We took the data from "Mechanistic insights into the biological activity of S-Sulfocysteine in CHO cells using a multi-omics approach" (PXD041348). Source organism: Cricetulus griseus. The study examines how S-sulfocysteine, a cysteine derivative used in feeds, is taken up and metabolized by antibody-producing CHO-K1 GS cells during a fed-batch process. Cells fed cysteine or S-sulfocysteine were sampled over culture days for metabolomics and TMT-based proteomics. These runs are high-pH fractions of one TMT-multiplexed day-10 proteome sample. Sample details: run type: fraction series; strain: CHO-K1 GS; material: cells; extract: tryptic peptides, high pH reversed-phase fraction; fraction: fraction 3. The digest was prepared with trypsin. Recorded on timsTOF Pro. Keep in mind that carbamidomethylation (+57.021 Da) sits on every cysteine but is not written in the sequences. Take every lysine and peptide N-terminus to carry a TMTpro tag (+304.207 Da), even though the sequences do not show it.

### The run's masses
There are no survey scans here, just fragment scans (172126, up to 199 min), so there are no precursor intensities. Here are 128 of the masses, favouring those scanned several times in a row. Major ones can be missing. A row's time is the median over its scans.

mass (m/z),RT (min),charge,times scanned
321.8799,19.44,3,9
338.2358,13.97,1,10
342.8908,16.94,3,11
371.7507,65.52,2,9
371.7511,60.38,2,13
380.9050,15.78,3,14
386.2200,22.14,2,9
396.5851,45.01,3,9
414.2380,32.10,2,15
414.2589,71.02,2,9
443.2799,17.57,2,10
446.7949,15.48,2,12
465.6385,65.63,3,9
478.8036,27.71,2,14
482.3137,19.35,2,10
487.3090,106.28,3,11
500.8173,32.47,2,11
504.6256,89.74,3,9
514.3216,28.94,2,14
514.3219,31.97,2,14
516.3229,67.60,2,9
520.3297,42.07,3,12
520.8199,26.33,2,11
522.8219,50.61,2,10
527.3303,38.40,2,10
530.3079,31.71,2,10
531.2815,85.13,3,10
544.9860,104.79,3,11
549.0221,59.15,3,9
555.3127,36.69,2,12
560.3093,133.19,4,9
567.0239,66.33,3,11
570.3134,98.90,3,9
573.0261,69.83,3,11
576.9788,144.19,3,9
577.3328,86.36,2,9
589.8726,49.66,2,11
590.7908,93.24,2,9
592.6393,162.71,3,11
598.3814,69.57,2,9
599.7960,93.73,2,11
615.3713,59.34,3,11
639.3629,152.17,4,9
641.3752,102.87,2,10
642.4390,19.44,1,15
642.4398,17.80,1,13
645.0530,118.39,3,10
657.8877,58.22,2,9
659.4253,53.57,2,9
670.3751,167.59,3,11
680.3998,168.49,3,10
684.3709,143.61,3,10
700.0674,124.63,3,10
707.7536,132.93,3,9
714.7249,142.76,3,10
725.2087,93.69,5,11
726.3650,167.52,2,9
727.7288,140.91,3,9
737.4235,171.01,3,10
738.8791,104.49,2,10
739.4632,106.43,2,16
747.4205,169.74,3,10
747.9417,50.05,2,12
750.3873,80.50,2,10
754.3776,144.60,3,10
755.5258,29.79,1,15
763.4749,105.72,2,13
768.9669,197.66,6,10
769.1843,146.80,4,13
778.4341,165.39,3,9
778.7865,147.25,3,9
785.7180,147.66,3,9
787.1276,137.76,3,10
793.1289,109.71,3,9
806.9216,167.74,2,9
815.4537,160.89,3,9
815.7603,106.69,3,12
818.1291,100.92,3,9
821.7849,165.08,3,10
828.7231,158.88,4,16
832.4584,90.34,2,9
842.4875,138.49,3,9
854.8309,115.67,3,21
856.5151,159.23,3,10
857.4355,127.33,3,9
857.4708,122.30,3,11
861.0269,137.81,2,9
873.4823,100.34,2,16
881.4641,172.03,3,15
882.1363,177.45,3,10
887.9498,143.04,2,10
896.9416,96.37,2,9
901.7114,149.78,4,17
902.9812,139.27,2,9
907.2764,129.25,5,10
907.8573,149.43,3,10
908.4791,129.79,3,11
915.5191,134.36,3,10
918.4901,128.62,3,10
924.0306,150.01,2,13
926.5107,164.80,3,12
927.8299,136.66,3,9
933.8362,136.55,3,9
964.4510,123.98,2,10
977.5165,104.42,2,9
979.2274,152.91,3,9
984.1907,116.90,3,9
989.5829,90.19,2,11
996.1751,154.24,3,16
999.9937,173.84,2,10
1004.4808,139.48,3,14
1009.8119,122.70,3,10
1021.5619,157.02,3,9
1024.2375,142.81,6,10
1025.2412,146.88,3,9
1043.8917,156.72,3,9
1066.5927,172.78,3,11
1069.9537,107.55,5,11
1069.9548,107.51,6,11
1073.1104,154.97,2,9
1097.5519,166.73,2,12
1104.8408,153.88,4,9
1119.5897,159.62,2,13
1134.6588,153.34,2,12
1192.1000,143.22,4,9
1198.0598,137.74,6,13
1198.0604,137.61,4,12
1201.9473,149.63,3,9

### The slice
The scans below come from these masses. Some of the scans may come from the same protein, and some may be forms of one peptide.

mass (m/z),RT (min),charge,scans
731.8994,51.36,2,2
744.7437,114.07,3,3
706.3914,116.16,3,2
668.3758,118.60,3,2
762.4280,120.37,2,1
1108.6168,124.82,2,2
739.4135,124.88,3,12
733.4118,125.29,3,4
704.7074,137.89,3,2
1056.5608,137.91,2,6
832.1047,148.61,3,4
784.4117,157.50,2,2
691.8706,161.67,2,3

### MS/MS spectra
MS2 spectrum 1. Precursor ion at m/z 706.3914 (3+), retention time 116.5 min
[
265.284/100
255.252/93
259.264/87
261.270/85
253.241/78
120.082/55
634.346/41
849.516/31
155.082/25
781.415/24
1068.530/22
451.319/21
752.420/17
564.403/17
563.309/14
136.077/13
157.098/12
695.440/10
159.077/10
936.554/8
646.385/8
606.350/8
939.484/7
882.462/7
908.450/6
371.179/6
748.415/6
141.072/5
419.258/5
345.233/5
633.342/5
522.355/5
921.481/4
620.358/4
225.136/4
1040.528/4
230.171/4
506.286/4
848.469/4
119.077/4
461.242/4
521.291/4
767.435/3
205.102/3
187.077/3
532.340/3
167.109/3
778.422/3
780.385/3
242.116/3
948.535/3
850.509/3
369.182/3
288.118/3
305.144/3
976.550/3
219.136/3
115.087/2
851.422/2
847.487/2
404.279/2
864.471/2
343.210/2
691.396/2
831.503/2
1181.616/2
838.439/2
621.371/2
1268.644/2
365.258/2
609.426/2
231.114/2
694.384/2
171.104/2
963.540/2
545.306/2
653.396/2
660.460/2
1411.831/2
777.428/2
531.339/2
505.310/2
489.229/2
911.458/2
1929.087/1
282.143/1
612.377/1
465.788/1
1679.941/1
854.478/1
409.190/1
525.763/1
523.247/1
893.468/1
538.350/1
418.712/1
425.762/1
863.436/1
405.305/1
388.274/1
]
Candidates, best first:
1. NSGAFTGEISPGMIK 99%
Source protein: Triosephosphate isomerase (A0A8C2N272)
Peak assignments: Imm-F at 120.082 | internal TGE at 288.118 | b1 at 419.258 | y1 at 451.319 | b2 at 506.286 | b3 at 563.309 | y2 at 564.403 | a4 at 606.350 | b4 at 634.346 | y3 at 695.440 | b5 at 781.415 | y5 at 849.516 | b6 at 882.462 | b7-H2O at 921.481 | y6 at 936.554 | b7 at 939.484 | a8 at 1040.528 | b8 at 1068.530 | b9 at 1181.616 | b10 at 1268.644

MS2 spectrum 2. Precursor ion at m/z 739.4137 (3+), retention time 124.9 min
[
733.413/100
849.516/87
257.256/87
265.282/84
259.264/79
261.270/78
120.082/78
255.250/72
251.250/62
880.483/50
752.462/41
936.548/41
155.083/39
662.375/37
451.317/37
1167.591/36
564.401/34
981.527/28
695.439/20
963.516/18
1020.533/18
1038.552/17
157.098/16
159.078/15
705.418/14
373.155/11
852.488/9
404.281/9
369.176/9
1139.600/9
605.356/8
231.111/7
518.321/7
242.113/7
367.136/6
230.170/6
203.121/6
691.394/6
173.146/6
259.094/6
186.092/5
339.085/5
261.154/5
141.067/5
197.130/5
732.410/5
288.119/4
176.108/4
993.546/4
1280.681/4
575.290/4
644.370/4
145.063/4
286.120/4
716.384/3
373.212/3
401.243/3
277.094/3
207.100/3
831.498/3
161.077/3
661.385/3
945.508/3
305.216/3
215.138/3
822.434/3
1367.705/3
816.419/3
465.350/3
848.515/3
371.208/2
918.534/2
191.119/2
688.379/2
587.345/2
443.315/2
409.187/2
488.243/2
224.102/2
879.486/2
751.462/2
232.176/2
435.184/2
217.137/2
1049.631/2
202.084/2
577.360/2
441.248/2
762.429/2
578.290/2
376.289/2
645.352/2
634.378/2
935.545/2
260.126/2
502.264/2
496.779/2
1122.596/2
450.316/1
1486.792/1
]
Compared with scan 1, the neutral mass is about 99.07 Da heavier. The peaks in common include that scan's y1, y2, y3, y5 and y6. Shifted by that mass: scan 1's b1 to 518.321 (b2 here), b2 to 605.356 (b3 here), b3 to 662.375 (b4 here), b4 to 733.413 (b5 here), b5 to 880.483 (b6 here).
Candidates, best first:
1. VNSGAFTGEISPGMIK 99%
Source protein: Triosephosphate isomerase (A0A8C2N272)
Peak assignments: Imm-F at 120.082 | internal SPG-H2O at 224.102 | internal SPG at 242.113 | internal PGM at 286.120 | internal TGE at 288.119 | internal SPGM at 373.155 | a1 at 376.289 | b1 at 404.281 | internal FTGE at 435.184 | y1 at 451.317 | b2 at 518.321 | y2 at 564.401 | a3 at 577.360 | b3-H2O at 587.345 | b3 at 605.356 | a4 at 634.378 | b4-H2O at 644.370 | b4-NH3 at 645.352 | b4 at 662.375 | y3 at 695.439 | a5 at 705.418 | b5-NH3 at 716.384 | b5 at 733.413 | y4 at 752.462 | y5 at 849.516 | a6 at 852.488 | b6 at 880.483 | y6-H2O at 918.534 | y6 at 936.548 | b7-H2O at 963.516 | b7 at 981.527 | b8-H2O at 1020.533 | b8 at 1038.552 | y7 at 1049.631 | a9 at 1139.600 | b9 at 1167.591 | b10 at 1280.681 | b11 at 1367.705

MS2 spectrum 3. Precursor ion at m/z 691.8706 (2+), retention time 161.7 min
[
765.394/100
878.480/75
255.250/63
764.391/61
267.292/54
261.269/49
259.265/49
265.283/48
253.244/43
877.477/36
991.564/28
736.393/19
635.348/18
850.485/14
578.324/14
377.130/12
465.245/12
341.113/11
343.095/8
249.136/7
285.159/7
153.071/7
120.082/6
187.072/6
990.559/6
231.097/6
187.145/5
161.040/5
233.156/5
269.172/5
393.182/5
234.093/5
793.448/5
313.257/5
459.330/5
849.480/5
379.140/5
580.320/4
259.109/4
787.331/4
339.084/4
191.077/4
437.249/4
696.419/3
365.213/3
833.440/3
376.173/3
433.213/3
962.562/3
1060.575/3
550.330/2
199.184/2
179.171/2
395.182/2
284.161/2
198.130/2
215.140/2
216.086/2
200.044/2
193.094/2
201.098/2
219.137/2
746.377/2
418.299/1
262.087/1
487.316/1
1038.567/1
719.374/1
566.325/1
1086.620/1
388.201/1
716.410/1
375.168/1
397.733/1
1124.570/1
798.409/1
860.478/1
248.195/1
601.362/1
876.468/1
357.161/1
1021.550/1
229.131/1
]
Candidates, best first:
1. CLGELICTL 98%
Source protein: Triosephosphate isomerase (A0A8C2N272)
Peak assignments: y2-H2O at 215.140 | y3-H2O at 375.168 | y3 at 393.182 | a1 at 437.249 | b1 at 465.245 | a2 at 550.330 | b2 at 578.324 | b3 at 635.348 | a4 at 736.393 | b4-H2O at 746.377 | b4 at 764.391 | a5 at 849.480 | b5 at 877.477 | a6 at 962.562 | b6 at 990.559

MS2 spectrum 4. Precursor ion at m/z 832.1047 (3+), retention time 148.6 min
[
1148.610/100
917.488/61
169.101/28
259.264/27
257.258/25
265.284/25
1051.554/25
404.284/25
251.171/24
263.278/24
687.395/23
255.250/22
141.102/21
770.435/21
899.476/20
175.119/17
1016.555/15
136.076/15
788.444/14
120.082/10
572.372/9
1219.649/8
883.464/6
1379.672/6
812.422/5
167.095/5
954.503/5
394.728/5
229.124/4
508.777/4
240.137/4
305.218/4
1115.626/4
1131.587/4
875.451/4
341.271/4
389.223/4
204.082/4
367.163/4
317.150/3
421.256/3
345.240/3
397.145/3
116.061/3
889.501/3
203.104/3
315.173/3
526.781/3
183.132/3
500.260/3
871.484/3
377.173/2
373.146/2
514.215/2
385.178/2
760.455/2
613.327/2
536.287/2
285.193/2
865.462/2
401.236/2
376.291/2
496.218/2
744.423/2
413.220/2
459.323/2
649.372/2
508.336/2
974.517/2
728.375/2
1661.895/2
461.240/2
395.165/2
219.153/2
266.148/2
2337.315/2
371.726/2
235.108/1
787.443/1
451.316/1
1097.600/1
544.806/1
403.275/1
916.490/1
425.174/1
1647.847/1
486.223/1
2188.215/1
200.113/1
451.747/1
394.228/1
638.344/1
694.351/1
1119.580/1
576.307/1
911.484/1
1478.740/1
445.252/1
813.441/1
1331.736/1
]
Candidates, best first:
1. VPADTEVVCAPPAAYIDFVR 99%
Source protein: Triosephosphate isomerase (A0A8C2N272)
Peak assignments: Imm-F at 120.082 | Imm-Y at 136.076 | y1 at 175.119 | internal AY at 235.108 | internal APP at 266.148 | a1 at 376.291 | b1 at 404.284 | y3 at 421.256 | internal PADTE at 514.215 | y4 at 536.287 | b3 at 572.372 | y5 at 649.372 | b4 at 687.395 | a5 at 760.455 | b5-H2O at 770.435 | b5 at 788.444 | y6 at 812.422 | y7-H2O at 865.462 | y7 at 883.464 | b6-H2O at 899.476 | b6 at 917.488 | y8 at 954.503 | b7 at 1016.555 | y9 at 1051.554 | b8-H2O at 1097.600 | b8 at 1115.626 | y10-NH3 at 1131.587 | y10 at 1148.610 | y11 at 1219.649 | y12 at 1379.672 | y13 at 1478.740

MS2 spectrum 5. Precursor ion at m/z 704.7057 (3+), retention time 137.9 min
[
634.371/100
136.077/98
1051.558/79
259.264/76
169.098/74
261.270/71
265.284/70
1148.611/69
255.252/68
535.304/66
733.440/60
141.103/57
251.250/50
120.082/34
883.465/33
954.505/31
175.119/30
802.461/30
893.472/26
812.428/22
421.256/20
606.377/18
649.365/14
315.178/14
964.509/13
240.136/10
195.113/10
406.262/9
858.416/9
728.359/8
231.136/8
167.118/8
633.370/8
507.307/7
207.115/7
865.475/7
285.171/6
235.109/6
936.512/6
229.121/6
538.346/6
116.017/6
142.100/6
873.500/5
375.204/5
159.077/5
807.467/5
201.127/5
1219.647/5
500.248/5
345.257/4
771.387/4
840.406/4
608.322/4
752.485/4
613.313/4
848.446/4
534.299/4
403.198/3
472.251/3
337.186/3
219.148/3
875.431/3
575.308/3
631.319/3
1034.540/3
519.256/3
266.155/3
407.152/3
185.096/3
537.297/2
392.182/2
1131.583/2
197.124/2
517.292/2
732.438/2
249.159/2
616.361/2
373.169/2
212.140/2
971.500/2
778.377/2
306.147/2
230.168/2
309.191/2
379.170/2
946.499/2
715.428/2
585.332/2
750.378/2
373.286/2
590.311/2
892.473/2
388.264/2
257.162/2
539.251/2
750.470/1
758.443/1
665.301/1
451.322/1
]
Compared with scan 4, the neutral mass is about 382.20 Da lighter. Recurring here: that scan's y3, y5, y6, y7, y8, y9, y10 and y11. Shifted by that mass: scan 4's b6 to 535.304 (b2 here), b7 to 634.371 (b3 here), b8 to 733.440 (b4 here).
Candidates, best first:
1. TEVVCAPPAAYIDFVR 99%
Source protein: Triosephosphate isomerase (A0A8C2N272)
Peak assignments: Imm-F at 120.082 | Imm-Y at 136.077 | internal AP-CO at 141.103 | internal PP-CO at 167.118 | internal AP at 169.098 | y1 at 175.119 | internal PP at 195.113 | internal AY at 235.109 | internal PAA at 240.136 | y2-NH3 at 257.162 | internal AAY at 306.147 | internal APPA at 337.186 | internal YID at 392.182 | internal PAAY at 403.198 | b1 at 406.262 | y3 at 421.256 | internal PPAAY at 500.248 | a2 at 507.307 | b2-H2O at 517.292 | y4-NH3 at 519.256 | b2 at 535.304 | internal YIDF at 539.251 | a3 at 606.377 | b3-H2O at 616.361 | b3 at 634.371 | y5 at 649.365 | b4-H2O at 715.428 | b4 at 733.440 | y6 at 812.428 | a5 at 865.475 | y7 at 883.465 | b5 at 893.472 | a6 at 936.512 | b6-H2O at 946.499 | y8 at 954.505 | b6 at 964.509 | y9-NH3 at 1034.540 | y9 at 1051.558 | y10-NH3 at 1131.583 | y10 at 1148.611 | y11 at 1219.647

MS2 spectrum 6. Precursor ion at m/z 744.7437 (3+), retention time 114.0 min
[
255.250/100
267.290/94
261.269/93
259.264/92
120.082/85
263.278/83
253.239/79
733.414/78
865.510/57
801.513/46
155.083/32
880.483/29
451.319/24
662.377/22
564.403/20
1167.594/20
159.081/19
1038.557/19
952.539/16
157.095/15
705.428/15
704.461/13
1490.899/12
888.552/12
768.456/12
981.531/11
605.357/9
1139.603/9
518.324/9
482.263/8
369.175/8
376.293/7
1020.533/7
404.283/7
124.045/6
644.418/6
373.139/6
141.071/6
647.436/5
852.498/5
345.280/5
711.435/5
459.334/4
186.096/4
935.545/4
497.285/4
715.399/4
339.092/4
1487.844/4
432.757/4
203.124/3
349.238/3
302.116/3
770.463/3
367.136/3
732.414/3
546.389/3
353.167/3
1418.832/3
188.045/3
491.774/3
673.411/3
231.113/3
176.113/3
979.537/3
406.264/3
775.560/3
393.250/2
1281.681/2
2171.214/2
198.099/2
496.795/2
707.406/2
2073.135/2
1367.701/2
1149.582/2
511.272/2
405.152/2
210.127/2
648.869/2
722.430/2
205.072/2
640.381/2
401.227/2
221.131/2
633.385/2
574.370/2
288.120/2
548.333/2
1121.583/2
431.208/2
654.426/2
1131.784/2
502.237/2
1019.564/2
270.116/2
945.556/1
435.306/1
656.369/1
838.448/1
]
Relative to scan 2, this peptide measures about 15.99 Da heavier. Shared peaks include that scan's b5, b6, b7, b8, b9, b11, y1 and y2. Shifted by that mass: scan 2's y3 to 711.435, y4 to 768.456, y5 to 865.510, y6 to 952.539.
Candidates, best first:
1. VNSGAFTGEISPGM[+15.9949]IK 99%
Source protein: Triosephosphate isomerase (A0A8C2N272)
Peak assignments: Imm-F at 120.082 | internal TGE at 288.120 | internal PGM[+15.9949] at 302.116 | b1 at 404.283 | y1 at 451.319 | b2 at 518.324 | y2-H2O at 546.389 | y2 at 564.403 | b3 at 605.357 | y3-CH4SO at 647.436 | b4 at 662.377 | y4-CH4SO at 704.461 | y3 at 711.435 | b5-H2O at 715.399 | b5 at 733.414 | y4 at 768.456 | y5-CH4SO at 801.513 | y5 at 865.510 | b6 at 880.483 | y6 at 952.539 | b7 at 981.531 | b8-H2O at 1020.533 | b8 at 1038.557 | a9 at 1139.603 | b9-H2O at 1149.582 | b9 at 1167.594 | b11 at 1367.701

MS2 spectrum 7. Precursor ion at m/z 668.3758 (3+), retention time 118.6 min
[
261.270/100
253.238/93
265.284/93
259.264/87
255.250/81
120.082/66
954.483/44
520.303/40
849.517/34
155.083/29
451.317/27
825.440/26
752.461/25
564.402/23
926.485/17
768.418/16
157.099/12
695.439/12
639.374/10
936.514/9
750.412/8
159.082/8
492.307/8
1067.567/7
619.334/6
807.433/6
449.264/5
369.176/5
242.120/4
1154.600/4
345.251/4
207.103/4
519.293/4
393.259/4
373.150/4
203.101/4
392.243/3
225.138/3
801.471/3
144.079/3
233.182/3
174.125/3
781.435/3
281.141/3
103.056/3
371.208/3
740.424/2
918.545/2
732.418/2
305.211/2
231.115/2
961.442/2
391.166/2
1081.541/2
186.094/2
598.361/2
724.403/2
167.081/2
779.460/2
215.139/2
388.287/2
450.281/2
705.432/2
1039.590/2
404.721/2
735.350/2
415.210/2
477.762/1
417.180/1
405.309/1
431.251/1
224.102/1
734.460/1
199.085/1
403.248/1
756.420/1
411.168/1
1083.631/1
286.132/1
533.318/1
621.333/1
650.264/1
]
Compared with scan 1, this peptide measures about 114.05 Da lighter. Shared peaks include scan 1's y1, y2, y3 and y5. Moved by the same mass: that scan's b2 to 392.243 (b1 here), b3 to 449.264 (b2 here), b4 to 520.303 (b3 here), b6 to 768.418 (b5 here), b7 to 825.440 (b6 here).
Candidates, best first:
1. SGAFTGEISPGMIK 99%
Source protein: Triosephosphate isomerase (A0A8C2N272)
Peak assignments: Imm-F at 120.082 | intact tag at 305.211 | internal SPGM at 373.150 | b1 at 392.243 | b2-H2O at 431.251 | b2 at 449.264 | y1 at 451.317 | a3 at 492.307 | b3 at 520.303 | y2 at 564.402 | y3 at 695.439 | a5 at 740.424 | b5-H2O at 750.412 | y4 at 752.461 | b5 at 768.418 | b6-H2O at 807.433 | b6 at 825.440 | y5 at 849.517 | y6-H2O at 918.545 | a7 at 926.485 | b7 at 954.483 | b8 at 1067.567 | b9 at 1154.600

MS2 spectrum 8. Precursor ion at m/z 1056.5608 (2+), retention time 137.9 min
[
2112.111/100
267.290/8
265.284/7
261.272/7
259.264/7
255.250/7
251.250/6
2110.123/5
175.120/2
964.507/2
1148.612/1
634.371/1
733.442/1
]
The same neutral mass as scan 5, in a different charge state and at about the same time. Shared peaks include scan 5's b3, b4, b6, y1 and y10.
Candidates, best first:
1. TEVVCAPPAAYIDFVR 90%
Source protein: Triosephosphate isomerase (A0A8C2N272)
Peak assignments: y1 at 175.120 | b3 at 634.371 | b4 at 733.442 | b6 at 964.507 | y10 at 1148.612 | precursor at 2112.111

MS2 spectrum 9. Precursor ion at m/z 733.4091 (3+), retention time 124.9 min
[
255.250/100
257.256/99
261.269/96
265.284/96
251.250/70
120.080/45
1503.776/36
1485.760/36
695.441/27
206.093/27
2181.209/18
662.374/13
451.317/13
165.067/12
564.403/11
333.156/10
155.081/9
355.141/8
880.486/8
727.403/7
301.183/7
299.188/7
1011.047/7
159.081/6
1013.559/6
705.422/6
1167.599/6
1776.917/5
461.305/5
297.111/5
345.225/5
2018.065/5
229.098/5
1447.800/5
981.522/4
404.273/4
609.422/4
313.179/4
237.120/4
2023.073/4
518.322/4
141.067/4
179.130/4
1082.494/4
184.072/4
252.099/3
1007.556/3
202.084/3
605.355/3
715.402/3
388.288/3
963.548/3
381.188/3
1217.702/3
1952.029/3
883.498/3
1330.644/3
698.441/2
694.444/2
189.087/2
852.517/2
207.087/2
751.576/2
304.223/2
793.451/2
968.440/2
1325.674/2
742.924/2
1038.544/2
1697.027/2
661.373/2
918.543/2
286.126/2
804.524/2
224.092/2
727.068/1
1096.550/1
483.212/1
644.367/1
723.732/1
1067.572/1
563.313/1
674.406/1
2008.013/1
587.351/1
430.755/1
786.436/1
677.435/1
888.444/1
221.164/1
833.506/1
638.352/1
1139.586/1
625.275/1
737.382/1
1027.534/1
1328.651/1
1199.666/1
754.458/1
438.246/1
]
Against scan 2, the neutral mass is about 18.01 Da lighter. Shared peaks include that scan's b4, b6, b7, b8, b9, y1, y2 and y3. Moved by the same mass: that scan's y6 to 918.543.
Candidates, best first:
1. VNSGAFTGEIS[-18.0106]PGMIK 80%
Source protein: Triosephosphate isomerase (A0A8C2N272), if the peptide is right
Peak assignments: Imm-F at 120.080 | internal S[-18.0106]PGM at 355.141 | y1 at 451.317 | b2 at 518.322 | y2 at 564.403 | b3-H2O at 587.351 | b3 at 605.355 | b4-H2O at 644.367 | b4 at 662.374 | y3-H2O at 677.435 | y3 at 695.441 | b5-H2O at 715.402 | precursor-H2O+++ at 727.403 | b6 at 880.486 | y6 at 918.543 | b7 at 981.522 | b8 at 1038.544 | b9 at 1167.599 | y9-H2O at 1199.666 | y9 at 1217.702 | y11-H2O at 1447.800 | b13-H2O at 1485.760 | b13 at 1503.776 | y15-H2O at 1776.917

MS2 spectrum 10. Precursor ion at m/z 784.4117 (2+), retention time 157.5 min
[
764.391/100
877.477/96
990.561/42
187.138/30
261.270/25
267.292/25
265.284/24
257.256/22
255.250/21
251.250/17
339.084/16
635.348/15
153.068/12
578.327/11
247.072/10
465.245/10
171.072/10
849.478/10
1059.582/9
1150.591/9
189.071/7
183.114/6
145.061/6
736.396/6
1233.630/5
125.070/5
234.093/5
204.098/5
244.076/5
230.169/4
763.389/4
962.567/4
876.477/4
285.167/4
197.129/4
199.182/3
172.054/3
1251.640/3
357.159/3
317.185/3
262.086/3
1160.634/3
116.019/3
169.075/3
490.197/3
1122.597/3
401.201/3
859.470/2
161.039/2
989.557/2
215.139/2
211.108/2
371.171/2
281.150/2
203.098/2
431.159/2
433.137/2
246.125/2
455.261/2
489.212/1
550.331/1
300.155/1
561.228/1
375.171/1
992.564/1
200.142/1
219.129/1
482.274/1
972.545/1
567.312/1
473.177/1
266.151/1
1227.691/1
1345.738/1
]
Relative to scan 3, this peptide measures about 185.08 Da heavier. Recurring here: scan 3's b1, b2, b3, b4, b5 and b6.
Candidates, best first:
1. CLGELICTLNA 99%
Source protein: Triosephosphate isomerase (A0A8C2N272)
Peak assignments: internal TL-H2O at 197.129 | y2 at 204.098 | internal TL at 215.139 | internal CT-CO at 234.093 | internal CT-H2O at 244.076 | internal CT at 262.086 | y3-NH3 at 300.155 | y3 at 317.185 | internal ICT-H2O at 357.159 | internal ICT at 375.171 | y4-NH3 at 401.201 | b1 at 465.245 | internal CTLN at 489.212 | a2 at 550.331 | y5-NH3 at 561.228 | b2 at 578.327 | b3 at 635.348 | a4 at 736.396 | b4 at 764.391 | a5 at 849.478 | b5-H2O at 859.470 | b5 at 877.477 | a6 at 962.567 | b6-H2O at 972.545 | b6 at 990.561 | a7 at 1122.597 | b7 at 1150.591 | b8-H2O at 1233.630 | b8 at 1251.640

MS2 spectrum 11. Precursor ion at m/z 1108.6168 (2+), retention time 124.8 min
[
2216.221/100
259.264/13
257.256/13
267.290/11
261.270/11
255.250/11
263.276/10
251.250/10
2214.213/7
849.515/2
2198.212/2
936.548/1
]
Candidates, best first:
1. VNSGAFTGEISPGMIK 60%
Source protein: Triosephosphate isomerase (A0A8C2N272), if the peptide is right
Peak assignments: y5 at 849.515 | y6 at 936.548 | precursor at 2216.221

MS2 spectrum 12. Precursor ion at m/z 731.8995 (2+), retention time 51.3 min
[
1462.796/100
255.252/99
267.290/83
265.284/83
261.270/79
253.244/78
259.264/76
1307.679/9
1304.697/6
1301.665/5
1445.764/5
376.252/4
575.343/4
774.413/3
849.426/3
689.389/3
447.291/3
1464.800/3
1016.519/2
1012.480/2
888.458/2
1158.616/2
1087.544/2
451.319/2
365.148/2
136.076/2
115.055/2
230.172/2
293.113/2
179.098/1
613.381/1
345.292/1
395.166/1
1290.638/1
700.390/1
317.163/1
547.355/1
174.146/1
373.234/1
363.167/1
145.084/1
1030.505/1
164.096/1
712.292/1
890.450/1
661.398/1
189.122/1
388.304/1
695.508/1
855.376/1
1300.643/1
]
Candidates, best first:
1. AAQNCYK 85%
Source protein: Triosephosphate isomerase (A0A8C2N272)
Peak assignments: Imm-Y at 136.076 | b1 at 376.252 | b2 at 447.291 | y1 at 451.319 | a3 at 547.355 | b3 at 575.343 | a4 at 661.398 | b4 at 689.389 | y3 at 774.413 | b5 at 849.426 | y4 at 888.458 | b6 at 1012.480 | y5 at 1016.519 | y6 at 1087.544 | precursor at 1462.796

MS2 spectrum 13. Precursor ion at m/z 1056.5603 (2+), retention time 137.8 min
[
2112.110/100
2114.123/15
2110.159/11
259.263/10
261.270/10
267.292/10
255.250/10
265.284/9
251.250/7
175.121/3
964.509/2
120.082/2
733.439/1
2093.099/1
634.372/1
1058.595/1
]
The same precursor as scan 8 and at about the same time. Shared peaks include that scan's b3, b4, b6 and y1.
Candidates, best first:
1. TEVVCAPPAAYIDFVR 90%
Source protein: Triosephosphate isomerase (A0A8C2N272)
Peak assignments: Imm-F at 120.082 | y1 at 175.121 | b3 at 634.372 | b4 at 733.439 | b6 at 964.509 | precursor at 2112.110

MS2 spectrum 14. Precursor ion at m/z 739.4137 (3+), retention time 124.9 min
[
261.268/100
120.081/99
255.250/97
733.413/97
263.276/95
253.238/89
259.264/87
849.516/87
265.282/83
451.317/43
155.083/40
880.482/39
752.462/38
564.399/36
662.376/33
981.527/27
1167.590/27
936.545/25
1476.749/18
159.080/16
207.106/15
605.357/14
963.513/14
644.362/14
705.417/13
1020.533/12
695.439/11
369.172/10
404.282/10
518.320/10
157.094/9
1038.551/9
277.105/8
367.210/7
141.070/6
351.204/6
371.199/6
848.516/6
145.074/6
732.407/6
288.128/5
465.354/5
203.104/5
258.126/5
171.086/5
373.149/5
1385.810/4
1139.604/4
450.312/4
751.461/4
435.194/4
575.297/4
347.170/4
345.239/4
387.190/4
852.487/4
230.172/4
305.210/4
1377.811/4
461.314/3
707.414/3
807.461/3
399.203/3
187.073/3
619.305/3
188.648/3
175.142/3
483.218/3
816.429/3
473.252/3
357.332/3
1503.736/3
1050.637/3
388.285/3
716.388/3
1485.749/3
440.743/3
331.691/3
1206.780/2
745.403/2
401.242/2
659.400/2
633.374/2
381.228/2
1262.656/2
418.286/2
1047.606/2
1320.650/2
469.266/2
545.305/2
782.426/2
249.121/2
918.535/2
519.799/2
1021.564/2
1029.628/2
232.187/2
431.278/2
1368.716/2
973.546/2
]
Same precursor as scan 2 and at about the same time. The peaks in common include scan 2's b8, b9, y1, y2, y3, y4, y5 and y6.
Candidates, best first:
1. VNSGAFTGEISPGMIK 99%
Source protein: Triosephosphate isomerase (A0A8C2N272)
Peak assignments: Imm-F at 120.081 | internal FT at 249.121 | intact tag at 305.210 | internal SPGM at 373.149 | internal PGMI at 399.203 | b1 at 404.282 | y1 at 451.317 | b2 at 518.320 | y2 at 564.399 | b3 at 605.357 | b4-H2O at 644.362 | b4 at 662.376 | y3 at 695.439 | a5 at 705.417 | b5-NH3 at 716.388 | b5 at 733.413 | y4 at 752.462 | y5 at 849.516 | a6 at 852.487 | b6 at 880.482 | y6-H2O at 918.535 | y6 at 936.545 | b7-H2O at 963.513 | b7 at 981.527 | b8-H2O at 1020.533 | b8 at 1038.551 | b9 at 1167.590 | b10-H2O at 1262.656

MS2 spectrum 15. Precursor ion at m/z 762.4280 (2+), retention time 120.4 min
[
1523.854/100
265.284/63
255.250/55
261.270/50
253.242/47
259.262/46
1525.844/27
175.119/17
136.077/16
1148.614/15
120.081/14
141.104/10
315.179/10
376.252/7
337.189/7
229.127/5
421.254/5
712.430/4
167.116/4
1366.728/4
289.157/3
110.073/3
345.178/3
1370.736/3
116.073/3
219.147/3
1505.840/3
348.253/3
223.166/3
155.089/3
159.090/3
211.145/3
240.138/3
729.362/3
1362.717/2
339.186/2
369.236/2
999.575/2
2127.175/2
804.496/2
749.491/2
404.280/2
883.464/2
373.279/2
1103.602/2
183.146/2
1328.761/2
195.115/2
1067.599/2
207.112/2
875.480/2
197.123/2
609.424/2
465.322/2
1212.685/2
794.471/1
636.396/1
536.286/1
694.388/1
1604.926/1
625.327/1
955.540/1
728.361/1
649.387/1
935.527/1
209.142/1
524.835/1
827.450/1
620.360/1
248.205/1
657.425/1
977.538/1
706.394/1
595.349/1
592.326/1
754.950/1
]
Relative to scan 5, this peptide measures about 588.25 Da lighter. Shared peaks include that scan's y1, y3, y7 and y10. Moved by the same mass: scan 5's b6 to 376.252 (b1 here).
Candidates, best first:
1. APPAAYIDFVR 80%
Source protein: Triosephosphate isomerase (A0A8C2N272), if the peptide is right
Peak assignments: Imm-F at 120.081 | Imm-Y at 136.077 | y1 at 175.119 | a1 at 348.253 | b1 at 376.252 | y3 at 421.254 | y4 at 536.286 | b5 at 712.430 | b6 at 875.480 | y7 at 883.464 | b8 at 1103.602 | y10 at 1148.614 | precursor at 1523.854

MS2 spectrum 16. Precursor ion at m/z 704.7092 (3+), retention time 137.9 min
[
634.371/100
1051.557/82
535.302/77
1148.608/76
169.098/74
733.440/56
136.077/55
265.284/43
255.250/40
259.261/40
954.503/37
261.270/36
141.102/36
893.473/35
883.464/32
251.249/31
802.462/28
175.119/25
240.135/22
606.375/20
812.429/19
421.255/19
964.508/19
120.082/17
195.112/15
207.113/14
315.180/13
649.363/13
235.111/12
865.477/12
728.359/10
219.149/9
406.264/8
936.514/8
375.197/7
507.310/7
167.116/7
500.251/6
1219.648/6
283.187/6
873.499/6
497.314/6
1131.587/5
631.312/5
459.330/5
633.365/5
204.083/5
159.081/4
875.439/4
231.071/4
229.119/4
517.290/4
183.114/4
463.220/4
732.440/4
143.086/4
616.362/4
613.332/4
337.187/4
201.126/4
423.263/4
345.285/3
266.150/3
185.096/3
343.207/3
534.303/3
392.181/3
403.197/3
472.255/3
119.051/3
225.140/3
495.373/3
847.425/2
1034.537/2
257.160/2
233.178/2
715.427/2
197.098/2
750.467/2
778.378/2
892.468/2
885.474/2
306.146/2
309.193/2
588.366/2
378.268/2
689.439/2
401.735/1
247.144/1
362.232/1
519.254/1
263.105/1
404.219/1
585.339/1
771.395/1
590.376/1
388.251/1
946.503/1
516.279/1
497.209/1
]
The same neutral mass as scan 13, at another charge and at about the same time. The peaks in common include that scan's b3, b4, b6 and y1.
Candidates, best first:
1. TEVVCAPPAAYIDFVR 99%
Source protein: Triosephosphate isomerase (A0A8C2N272)
Peak assignments: Imm-F at 120.082 | Imm-Y at 136.077 | internal AP-CO at 141.102 | internal PP-CO at 167.116 | internal AP at 169.098 | y1 at 175.119 | internal PP at 195.112 | internal FV-CO at 219.149 | internal EV at 229.119 | internal PAA at 240.135 | internal FV at 247.144 | y2-NH3 at 257.160 | internal APP at 266.150 | internal AAY at 306.146 | internal APPA at 337.187 | a1 at 378.268 | internal YID at 392.181 | internal PAAY at 403.197 | b1 at 406.264 | y3 at 421.255 | internal AYID at 463.220 | internal PPAAY at 500.251 | a2 at 507.310 | internal PAAYI at 516.279 | b2-H2O at 517.290 | y4-NH3 at 519.254 | b2 at 535.302 | a3 at 606.375 | internal PPAAYI at 613.332 | b3-H2O at 616.362 | internal PAAYID at 631.312 | b3 at 634.371 | y5 at 649.363 | b4-H2O at 715.427 | b4 at 733.440 | y6 at 812.429 | a5 at 865.477 | y7 at 883.464 | b5 at 893.473 | a6 at 936.514 | b6-H2O at 946.503 | y8 at 954.503 | b6 at 964.508 | y9-NH3 at 1034.537 | y9 at 1051.557 | y10-NH3 at 1131.587 | y10 at 1148.608 | y11 at 1219.648

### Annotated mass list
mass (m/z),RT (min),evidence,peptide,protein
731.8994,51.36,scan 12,AAQNCYK,Triosephosphate isomerase (A0A8C2N272)
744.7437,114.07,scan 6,VNSGAFTGEISPGM[+15.9949]IK,Triosephosphate isomerase (A0A8C2N272)
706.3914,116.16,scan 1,NSGAFTGEISPGMIK,Triosephosphate isomerase (A0A8C2N272)
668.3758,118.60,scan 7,SGAFTGEISPGMIK,Triosephosphate isomerase (A0A8C2N272)
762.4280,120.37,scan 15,APPAAYIDFVR (uncertain),"Triosephosphate isomerase (A0A8C2N272), if the peptide is right"
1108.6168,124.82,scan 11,VNSGAFTGEISPGMIK (uncertain),"Triosephosphate isomerase (A0A8C2N272), if the peptide is right"
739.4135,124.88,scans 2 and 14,VNSGAFTGEISPGMIK,Triosephosphate isomerase (A0A8C2N272)
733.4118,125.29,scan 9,VNSGAFTGEIS[-18.0106]PGMIK (uncertain),"Triosephosphate isomerase (A0A8C2N272), if the peptide is right"
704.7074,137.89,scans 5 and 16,TEVVCAPPAAYIDFVR,Triosephosphate isomerase (A0A8C2N272)
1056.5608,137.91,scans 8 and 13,TEVVCAPPAAYIDFVR,Triosephosphate isomerase (A0A8C2N272)
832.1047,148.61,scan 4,VPADTEVVCAPPAAYIDFVR,Triosephosphate isomerase (A0A8C2N272)
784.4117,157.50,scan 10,CLGELICTLNA,Triosephosphate isomerase (A0A8C2N272)
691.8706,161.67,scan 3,CLGELICTL,Triosephosphate isomerase (A0A8C2N272)

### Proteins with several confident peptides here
- Scans 1, 2, 3, 4, 5, 6, 7, 8, 10, 12, 13, 14 and 16: 8 peptides of Triosephosphate isomerase (A0A8C2N272). These scans cover residues 58-68, 71-90 and 100-122 of its 286 residues. Scans 9, 11 and 15 may belong here too.